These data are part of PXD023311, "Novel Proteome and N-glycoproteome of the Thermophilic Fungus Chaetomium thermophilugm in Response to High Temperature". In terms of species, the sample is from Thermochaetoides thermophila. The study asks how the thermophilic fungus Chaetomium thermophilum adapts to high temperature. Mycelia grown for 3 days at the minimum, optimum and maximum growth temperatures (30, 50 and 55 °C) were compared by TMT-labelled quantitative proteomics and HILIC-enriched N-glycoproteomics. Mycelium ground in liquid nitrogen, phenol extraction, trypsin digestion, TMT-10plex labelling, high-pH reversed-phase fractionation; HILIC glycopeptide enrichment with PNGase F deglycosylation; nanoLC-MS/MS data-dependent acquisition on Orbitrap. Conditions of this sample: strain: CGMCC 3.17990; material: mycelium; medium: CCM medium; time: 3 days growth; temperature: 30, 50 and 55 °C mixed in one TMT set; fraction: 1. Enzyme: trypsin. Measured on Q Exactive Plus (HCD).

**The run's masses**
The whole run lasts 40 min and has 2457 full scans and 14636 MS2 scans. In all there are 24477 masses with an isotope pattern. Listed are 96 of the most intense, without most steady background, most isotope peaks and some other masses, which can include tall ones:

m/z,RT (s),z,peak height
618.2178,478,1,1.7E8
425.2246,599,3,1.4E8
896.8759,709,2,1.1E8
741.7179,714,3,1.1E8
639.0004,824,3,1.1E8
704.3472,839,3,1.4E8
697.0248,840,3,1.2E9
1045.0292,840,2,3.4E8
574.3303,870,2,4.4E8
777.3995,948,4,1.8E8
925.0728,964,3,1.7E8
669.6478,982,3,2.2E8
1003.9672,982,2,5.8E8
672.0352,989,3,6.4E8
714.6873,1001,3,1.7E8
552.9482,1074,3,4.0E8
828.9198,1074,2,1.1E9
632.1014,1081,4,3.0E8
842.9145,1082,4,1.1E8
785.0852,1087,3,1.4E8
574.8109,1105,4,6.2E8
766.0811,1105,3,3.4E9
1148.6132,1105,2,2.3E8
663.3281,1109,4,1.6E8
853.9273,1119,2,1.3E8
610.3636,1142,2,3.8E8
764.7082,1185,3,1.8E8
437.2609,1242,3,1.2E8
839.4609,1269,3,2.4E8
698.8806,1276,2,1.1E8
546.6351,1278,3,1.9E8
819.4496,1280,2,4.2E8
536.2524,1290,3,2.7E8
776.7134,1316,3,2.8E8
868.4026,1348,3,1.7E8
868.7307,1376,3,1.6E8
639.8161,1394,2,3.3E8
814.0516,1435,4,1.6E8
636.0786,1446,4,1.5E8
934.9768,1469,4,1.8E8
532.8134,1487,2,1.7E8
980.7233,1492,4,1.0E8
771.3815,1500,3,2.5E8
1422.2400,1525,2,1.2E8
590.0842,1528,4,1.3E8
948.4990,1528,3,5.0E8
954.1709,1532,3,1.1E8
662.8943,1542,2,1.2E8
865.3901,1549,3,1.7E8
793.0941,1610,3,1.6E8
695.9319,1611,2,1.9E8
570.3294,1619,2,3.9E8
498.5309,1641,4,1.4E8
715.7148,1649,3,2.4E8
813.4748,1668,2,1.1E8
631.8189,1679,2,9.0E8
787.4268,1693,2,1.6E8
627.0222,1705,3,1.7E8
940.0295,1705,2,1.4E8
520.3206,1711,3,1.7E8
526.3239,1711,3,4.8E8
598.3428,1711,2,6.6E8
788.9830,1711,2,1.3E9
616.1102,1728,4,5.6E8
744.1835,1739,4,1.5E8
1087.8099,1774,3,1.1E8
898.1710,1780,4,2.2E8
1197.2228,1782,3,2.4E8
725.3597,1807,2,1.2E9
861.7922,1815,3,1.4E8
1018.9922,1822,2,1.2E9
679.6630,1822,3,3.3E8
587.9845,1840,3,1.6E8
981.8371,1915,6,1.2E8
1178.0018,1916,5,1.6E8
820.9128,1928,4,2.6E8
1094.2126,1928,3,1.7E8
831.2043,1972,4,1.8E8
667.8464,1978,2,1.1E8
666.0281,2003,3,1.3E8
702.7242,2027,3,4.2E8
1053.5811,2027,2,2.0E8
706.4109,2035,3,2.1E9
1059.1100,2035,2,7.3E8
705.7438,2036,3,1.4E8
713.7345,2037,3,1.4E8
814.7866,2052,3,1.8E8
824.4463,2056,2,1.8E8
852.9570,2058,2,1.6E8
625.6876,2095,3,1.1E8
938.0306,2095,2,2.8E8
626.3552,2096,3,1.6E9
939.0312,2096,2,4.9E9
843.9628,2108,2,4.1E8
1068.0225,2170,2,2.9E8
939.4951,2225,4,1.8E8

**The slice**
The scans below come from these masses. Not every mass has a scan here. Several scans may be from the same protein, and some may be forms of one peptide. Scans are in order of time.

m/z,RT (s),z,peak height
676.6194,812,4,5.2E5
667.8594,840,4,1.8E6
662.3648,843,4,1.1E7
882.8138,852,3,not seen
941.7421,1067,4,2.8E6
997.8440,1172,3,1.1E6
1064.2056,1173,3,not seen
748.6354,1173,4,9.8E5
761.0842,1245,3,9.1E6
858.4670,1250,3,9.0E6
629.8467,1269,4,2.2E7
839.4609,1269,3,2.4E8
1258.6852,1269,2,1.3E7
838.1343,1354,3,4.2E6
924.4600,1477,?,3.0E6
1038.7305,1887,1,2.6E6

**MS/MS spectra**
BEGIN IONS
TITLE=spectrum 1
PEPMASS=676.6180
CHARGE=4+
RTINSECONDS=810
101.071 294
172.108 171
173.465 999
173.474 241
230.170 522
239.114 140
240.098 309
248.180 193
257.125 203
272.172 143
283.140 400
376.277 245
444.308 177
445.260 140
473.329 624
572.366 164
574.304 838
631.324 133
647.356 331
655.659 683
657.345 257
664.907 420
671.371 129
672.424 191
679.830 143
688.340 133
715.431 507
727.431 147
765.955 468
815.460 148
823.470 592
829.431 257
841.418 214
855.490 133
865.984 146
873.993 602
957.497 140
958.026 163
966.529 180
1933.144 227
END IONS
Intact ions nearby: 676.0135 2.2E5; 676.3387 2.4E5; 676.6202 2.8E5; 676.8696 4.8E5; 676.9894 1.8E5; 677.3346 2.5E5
Possible identities: no peptide assigned

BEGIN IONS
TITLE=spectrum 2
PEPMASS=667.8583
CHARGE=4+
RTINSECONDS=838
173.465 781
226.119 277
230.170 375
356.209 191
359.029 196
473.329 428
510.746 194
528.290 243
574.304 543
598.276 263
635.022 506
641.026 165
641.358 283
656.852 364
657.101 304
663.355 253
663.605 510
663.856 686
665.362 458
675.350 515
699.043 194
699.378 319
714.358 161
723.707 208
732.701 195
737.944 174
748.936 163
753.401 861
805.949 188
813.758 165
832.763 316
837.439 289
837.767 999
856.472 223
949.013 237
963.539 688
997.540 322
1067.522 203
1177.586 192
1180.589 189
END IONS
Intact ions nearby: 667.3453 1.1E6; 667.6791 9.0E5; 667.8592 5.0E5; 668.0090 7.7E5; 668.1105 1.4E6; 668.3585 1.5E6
Possible identities: {"(tmt)-SAGETPGQTDTTGQQQK(tmt)PK(tmt) + a sodium ion in place of a proton (+21.982 Da) (site open)": "possible, 40%"}
Labelled peaks:
- 473.329: y2
- 805.949: y10++
- 856.472: y11++
- 949.013: y13++
- 997.540: y14++
- 665.362: y14+++
- 699.043: y15+++
- 574.304: b4
- 675.350: b5
- 663.355: precursor-H2O++++
- 663.605: precursor-NH3++++
- 230.170: whole tag
- 663.856: precursor-NH3++++ M+1
- 699.378: y15+++ M+1

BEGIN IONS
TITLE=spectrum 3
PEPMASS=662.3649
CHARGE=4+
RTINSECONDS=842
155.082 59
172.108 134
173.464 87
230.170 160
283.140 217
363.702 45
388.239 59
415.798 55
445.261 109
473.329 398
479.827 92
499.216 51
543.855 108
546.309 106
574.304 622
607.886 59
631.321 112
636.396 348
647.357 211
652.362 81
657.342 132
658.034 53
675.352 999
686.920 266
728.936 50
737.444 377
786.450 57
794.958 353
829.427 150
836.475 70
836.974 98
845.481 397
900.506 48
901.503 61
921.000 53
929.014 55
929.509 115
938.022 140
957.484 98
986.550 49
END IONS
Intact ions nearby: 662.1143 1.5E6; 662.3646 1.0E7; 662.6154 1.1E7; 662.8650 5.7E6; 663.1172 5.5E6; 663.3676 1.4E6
Possible identities: {"(tmt)-SAGETPGQTDTTGQQQK(tmt)PK(tmt)": "confident, 99%"}
Labelled peaks:
- 473.329: y2
- 415.798: y3++
- 479.827: y4++
- 543.855: y5++
- 607.886: y6++
- 636.396: y7++
- 686.920: y8++
- 737.444: y9++
- 794.958: y10++
- 845.481: y11++
- 938.022: y13++
- 986.550: y14++
- 658.034: y14+++
- 388.239: b2
- 445.261: b3
- 574.304: b4
- 675.352: b5
- 829.427: b7
- 957.484: b8
- 728.936: y9-NH3++
- 786.450: y10-NH3++
- 836.475: y11-H2O++
- 836.974: y11-NH3++
- 900.506: y12-H2O++
- 929.014: y13-H2O++
- 929.509: y13-NH3++
- 657.342: b5-H2O
- 546.309: a4
- 647.357: a5
- 155.082: internal-PG
- 283.140: internal-PGQ
- 499.216: internal-PGQTD
- 230.170: whole tag

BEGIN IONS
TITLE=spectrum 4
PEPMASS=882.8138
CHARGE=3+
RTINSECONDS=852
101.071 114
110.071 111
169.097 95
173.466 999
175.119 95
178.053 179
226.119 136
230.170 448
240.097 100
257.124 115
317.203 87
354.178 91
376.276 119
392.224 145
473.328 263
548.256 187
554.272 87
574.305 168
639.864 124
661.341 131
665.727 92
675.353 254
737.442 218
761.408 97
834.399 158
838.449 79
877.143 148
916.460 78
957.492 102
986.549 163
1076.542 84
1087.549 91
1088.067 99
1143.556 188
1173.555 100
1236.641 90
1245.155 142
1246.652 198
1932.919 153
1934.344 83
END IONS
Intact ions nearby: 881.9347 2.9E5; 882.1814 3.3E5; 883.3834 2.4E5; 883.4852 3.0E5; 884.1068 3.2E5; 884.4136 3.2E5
Same neutral mass as scan 3, at another charge and at about the same time. The peaks in common include that scan's b4, b5, b8, y2, y9++ and y14++.
Possible identities: {"(tmt)-SAGETPGQTDTTGQQQK(tmt)PK(tmt)": "probable, 90%"}
Labelled peaks:
- 376.276: y1
- 473.328: y2
- 737.442: y9++
- 986.549: y14++
- 317.203: b1
- 574.305: b4
- 675.353: b5
- 957.492: b8
- 1173.555: b10
- 1087.549: b17++
- 877.143: precursor-NH3+++
- 101.071: imm. Q
- 230.170: whole tag

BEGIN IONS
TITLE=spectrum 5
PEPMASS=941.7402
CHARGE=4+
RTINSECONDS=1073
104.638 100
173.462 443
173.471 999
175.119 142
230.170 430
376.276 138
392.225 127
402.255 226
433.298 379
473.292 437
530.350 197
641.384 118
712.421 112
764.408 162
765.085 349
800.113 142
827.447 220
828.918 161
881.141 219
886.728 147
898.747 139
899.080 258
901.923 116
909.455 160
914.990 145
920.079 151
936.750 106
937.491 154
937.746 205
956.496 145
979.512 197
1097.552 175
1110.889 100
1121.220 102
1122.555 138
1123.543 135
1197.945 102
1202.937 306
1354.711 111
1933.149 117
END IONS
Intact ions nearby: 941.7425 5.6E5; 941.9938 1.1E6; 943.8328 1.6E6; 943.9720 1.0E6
Possible identities: {"(tmt)-TAAPAAN(deam)ASAASAADK(tmt)PK(tmt)DQDASEESADGK(tmt) as its M+1 isotope": "likely, 75%", "(tmt)-TAAPAAN(deam)ASAASAADK(tmt)PK(tmt)DQ(deam)DASEESADGK(tmt)": "unlikely, 10%"}
Labelled peaks, taking the likeliest candidate:
- 376.276: y1
- 433.298: y2
- 1122.555: y9
- 979.512: y23+++
- 1097.552: y27+++
- 402.255: b2
- 473.292: b3
- 641.384: b5
- 712.421: b6
- 827.447: b7
- 914.990: b16++
- 800.113: b19+++
- 881.141: b21+++
- 1110.889: b28+++
- 230.170: whole tag

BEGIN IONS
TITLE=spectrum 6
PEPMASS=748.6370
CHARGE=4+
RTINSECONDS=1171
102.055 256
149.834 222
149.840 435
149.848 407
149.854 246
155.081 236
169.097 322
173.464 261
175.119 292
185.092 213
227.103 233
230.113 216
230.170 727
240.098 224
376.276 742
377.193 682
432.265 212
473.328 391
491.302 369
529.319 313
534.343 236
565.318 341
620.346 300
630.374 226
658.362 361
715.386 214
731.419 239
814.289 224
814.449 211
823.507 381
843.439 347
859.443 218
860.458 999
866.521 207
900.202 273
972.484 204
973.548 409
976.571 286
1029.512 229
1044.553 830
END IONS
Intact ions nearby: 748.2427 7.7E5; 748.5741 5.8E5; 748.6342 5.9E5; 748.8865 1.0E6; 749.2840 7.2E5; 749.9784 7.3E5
Possible identities: {"(tmt)-TTPTTEITTTQSAEQQPAQQEDK(tmt)": "probable, 90%"}
Labelled peaks:
- 376.276: y1
- 491.302: y2
- 620.346: y3
- 1044.553: y7
- 432.265: b2
- 529.319: b3
- 630.374: b4
- 731.419: b5
- 860.458: b6
- 973.548: b7
- 859.443: y5-NH3
- 102.055: imm. E
- 230.170: whole tag

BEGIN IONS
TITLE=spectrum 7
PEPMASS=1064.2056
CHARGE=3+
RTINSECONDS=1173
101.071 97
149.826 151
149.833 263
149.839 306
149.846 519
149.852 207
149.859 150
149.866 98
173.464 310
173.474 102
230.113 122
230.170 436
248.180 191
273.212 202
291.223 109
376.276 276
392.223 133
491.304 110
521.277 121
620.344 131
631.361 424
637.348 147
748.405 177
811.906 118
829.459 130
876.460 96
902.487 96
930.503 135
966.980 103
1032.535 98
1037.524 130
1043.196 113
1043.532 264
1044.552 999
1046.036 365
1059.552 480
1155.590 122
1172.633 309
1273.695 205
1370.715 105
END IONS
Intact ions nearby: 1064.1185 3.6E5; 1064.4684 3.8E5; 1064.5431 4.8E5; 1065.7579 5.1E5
Against scan 6, the neutral mass is about 199.08 Da heavier. Shared peaks include that scan's y1, y2, y3 and y7. Moved by the same mass: scan 6's b4 to 829.459 (b6 here), b5 to 930.503 (b7 here), b6 to 1059.552 (b8 here), b7 to 1172.633 (b9 here).
Possible identities: {"(tmt)-AQTTPTTEITTTQSAEQQPAQQEDK(tmt)": "confident, 99%"}
Labelled peaks:
- 376.276: y1
- 491.304: y2
- 620.344: y3
- 748.405: y4
- 876.460: y5
- 1044.552: y7
- 631.361: b4
- 829.459: b6
- 930.503: b7
- 1059.552: b8
- 1172.633: b9
- 1273.695: b10
- 273.212: a1
- 230.113: internal-QT
- 101.071: imm. Q
- 230.170: whole tag

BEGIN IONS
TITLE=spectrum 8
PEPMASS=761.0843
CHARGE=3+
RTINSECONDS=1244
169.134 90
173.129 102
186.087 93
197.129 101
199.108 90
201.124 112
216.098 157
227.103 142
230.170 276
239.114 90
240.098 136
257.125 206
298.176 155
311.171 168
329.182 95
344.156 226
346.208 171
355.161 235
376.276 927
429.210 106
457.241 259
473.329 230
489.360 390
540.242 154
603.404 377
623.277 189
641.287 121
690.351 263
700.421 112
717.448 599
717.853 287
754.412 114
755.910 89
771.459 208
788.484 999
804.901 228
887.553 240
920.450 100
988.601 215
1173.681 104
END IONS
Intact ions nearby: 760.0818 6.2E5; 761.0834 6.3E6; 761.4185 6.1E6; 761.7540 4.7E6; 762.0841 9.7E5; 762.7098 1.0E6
Possible identities: {"ISQQPVTPEQGQTVANNIK(tmt)": "confident, 99%"}
Labelled peaks:
- 376.276: y1
- 489.360: y2
- 603.404: y3
- 717.448: y4
- 788.484: y5
- 887.553: y6
- 988.601: y7
- 1173.681: y9
- 201.124: b2
- 329.182: b3
- 457.241: b4
- 754.412: b7
- 700.421: y4-NH3
- 771.459: y5-NH3
- 755.910: y12-NH3++
- 311.171: b3-H2O
- 173.129: a2
- 169.134: internal-PV-CO
- 186.087: internal-QG
- 197.129: internal-PV
- 199.108: internal-TP
- 216.098: internal-SQ
- 227.103: internal-PE
- 257.125: internal-QQ
- 298.176: internal-PVT
- 344.156: internal-SQQ
- 355.161: internal-PEQ
- 540.242: internal-PEQGQ
- 641.287: internal-PEQGQT
- 230.170: whole tag

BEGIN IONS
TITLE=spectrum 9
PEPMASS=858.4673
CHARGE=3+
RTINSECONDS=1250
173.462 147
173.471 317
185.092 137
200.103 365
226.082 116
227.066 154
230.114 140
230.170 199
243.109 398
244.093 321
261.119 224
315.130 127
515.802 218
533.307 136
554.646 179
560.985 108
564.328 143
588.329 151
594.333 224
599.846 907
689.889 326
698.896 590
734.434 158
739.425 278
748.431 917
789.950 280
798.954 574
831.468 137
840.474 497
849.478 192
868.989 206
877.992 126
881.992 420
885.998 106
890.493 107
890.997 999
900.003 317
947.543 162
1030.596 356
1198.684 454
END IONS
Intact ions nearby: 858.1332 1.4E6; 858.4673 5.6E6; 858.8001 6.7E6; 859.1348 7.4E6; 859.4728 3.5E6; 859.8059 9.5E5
Possible identities: {"(tmt)-K(tmt)EE(cam)QPAPTVTTTITTGAAQN": "unlikely, 20%", "(tmt)-K(tmt)E(cam)EQPAPTVTTTITTGAAQN": "unlikely, 20%"}
Labelled peaks, taking the likeliest candidate:
- 261.119: y2
- 1030.596: b4
- 515.802: b4++
- 564.328: b5++
- 1198.684: b6
- 599.846: b6++
- 698.896: b8++
- 748.431: b9++
- 798.954: b10++
- 849.478: b11++
- 900.003: b12++
- 243.109: y2-H2O
- 244.093: y2-NH3
- 315.130: y3-NH3
- 689.889: b8-H2O++
- 739.425: b9-H2O++
- 789.950: b10-H2O++
- 840.474: b11-H2O++
- 890.997: b12-H2O++
- 947.543: b13-H2O++
- 200.103: internal-AQ
- 230.114: internal-TGA
- 230.170: whole tag

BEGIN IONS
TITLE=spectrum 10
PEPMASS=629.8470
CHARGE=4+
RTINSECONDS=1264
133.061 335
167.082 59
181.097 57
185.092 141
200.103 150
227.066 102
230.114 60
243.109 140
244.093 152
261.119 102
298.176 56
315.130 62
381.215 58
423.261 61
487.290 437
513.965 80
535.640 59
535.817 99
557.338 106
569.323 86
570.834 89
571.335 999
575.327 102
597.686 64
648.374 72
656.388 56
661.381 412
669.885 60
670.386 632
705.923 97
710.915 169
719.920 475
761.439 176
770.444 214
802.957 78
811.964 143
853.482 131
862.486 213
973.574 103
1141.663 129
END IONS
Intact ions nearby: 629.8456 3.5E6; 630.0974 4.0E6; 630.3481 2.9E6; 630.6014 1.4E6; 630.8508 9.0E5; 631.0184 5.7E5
Possible identities: {"(tmt)-K(tmt)EEQPAPTVTTTITTGAAQN": "probable, 90%"}
Labelled peaks:
- 133.061: y1
- 261.119: y2
- 423.261: b3++
- 973.574: b4
- 487.290: b4++
- 535.817: b5++
- 1141.663: b6
- 571.335: b6++
- 670.386: b8++
- 719.920: b9++
- 770.444: b10++
- 243.109: y2-H2O
- 244.093: y2-NH3
- 315.130: y3-NH3
- 661.381: b8-H2O++
- 710.915: b9-H2O++
- 761.439: b10-H2O++
- 811.964: b11-H2O++
- 862.486: b12-H2O++
- 200.103: internal-AQ
- 230.114: internal-TGA
- 298.176: internal-PTV

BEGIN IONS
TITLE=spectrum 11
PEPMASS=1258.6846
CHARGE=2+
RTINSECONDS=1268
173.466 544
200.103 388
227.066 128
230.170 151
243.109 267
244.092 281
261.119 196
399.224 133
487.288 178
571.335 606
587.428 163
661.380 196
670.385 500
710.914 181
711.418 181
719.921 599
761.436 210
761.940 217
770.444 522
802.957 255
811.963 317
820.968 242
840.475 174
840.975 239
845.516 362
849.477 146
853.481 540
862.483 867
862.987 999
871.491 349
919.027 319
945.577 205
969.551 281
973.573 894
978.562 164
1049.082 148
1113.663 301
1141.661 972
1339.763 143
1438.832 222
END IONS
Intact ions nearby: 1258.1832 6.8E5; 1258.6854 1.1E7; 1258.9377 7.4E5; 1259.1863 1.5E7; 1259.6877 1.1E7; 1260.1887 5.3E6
The same neutral mass as scan 10, in a different charge state and at about the same time. The peaks in common include scan 10's b4, b6, b10++ and y2.
Possible identities: {"(tmt)-K(tmt)EEQPAPTVTTTITTGAAQN": "confident, 99%"}
Labelled peaks:
- 261.119: y2
- 587.428: b1
- 845.516: b3
- 973.573: b4
- 1141.661: b6
- 1339.763: b8
- 1438.832: b9
- 770.444: b10++
- 820.968: b11++
- 871.491: b12++
- 978.562: b14++
- 243.109: y2-H2O
- 244.092: y2-NH3
- 761.436: b10-H2O++
- 811.963: b11-H2O++
- 862.483: b12-H2O++
- 919.027: b13-H2O++
- 969.551: b14-H2O++
- 1049.082: b16-NH3++
- 945.577: a4
- 1113.663: a6
- 200.103: internal-AQ
- 399.224: internal-PTVT
- 230.170: whole tag
- 761.940: b10-H2O++ M+1
- 862.987: b12-H2O++ M+1

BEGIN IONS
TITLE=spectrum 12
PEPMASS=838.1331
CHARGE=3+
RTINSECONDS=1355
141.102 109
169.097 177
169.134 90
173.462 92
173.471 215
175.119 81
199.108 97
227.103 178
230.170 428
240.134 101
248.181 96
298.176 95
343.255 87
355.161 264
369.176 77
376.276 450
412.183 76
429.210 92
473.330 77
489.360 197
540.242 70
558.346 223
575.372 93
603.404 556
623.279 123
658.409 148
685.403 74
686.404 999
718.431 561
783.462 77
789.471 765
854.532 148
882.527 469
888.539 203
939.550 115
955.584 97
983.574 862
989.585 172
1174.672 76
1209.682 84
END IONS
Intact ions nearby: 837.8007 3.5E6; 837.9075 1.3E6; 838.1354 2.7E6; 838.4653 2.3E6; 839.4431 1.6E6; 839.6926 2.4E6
Possible identities: {"(tmt)-ISQQPVTPEQGQTVAN(deam)NIK(tmt) as its M+1 isotope": "probable, 90%"}
Labelled peaks:
- 376.276: y1
- 489.360: y2
- 603.404: y3
- 718.431: y4
- 789.471: y5
- 888.539: y6
- 989.585: y7
- 1174.672: y9
- 343.255: b1
- 558.346: b3
- 686.404: b4
- 783.462: b5
- 882.527: b6
- 983.574: b7
- 658.409: a4
- 854.532: a6
- 955.584: a7
- 199.108: internal-TP
- 227.103: internal-PE
- 298.176: internal-PVT
- 355.161: internal-PEQ
- 412.183: internal-PEQG
- 540.242: internal-PEQGQ
- 230.170: whole tag

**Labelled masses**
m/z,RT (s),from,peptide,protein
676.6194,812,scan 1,unlabelled,-
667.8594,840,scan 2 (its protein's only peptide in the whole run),"(tmt)-SAGETPGQTDTTGQQQK(tmt)PK(tmt) plus a sodium ion in place of a proton (+21.982 Da), site not determined (only a guess)","Early meiotic induction protein 1 (G0RYP7), if the peptide is right (rests on one peptide)"
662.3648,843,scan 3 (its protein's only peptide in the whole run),(tmt)-SAGETPGQTDTTGQQQK(tmt)PK(tmt),Early meiotic induction protein 1 (G0RYP7) (rests on one peptide)
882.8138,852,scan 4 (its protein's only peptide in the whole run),(tmt)-SAGETPGQTDTTGQQQK(tmt)PK(tmt),Early meiotic induction protein 1 (G0RYP7) (rests on one peptide)
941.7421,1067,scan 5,(tmt)-TAAPAAN(deam)ASAASAADK(tmt)PK(tmt)DQDASEESADGK(tmt) as its M+1 isotope (uncertain),Uncharacterized protein (G0S3L0)
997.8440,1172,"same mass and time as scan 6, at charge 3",(tmt)-TTPTTEITTTQSAEQQPAQQEDK(tmt),Uncharacterized protein (G0S3L0)
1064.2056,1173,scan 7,(tmt)-AQTTPTTEITTTQSAEQQPAQQEDK(tmt),Uncharacterized protein (G0S3L0)
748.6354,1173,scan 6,(tmt)-TTPTTEITTTQSAEQQPAQQEDK(tmt),Uncharacterized protein (G0S3L0)
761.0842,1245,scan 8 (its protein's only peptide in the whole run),ISQQPVTPEQGQTVANNIK(tmt),GTP-binding protein rho1-like protein (G0S1H8) (rests on one peptide)
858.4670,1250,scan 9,(tmt)-K(tmt)EE(cam)QPAPTVTTTITTGAAQN (only a guess),"Uncharacterized protein (G0S3L0), if the peptide is right"
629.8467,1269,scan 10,(tmt)-K(tmt)EEQPAPTVTTTITTGAAQN,Uncharacterized protein (G0S3L0)
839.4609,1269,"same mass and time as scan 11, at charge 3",(tmt)-K(tmt)EEQPAPTVTTTITTGAAQN,Uncharacterized protein (G0S3L0)
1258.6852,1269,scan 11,(tmt)-K(tmt)EEQPAPTVTTTITTGAAQN,Uncharacterized protein (G0S3L0)
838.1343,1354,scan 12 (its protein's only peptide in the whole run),(tmt)-ISQQPVTPEQGQTVAN(deam)NIK(tmt) as its M+1 isotope,GTP-binding protein rho1-like protein (G0S1H8) (rests on one peptide)
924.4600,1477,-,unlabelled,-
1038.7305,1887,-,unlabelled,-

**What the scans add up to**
- Scans 5, 6, 7, 10 and 11: 4 peptides of Uncharacterized protein (CTHT_0021640, G0S3L0, Chaetomium thermophilum). These scans cover residues 22-76 and 149-168 of its 168 residues. Scan 9 may belong here too.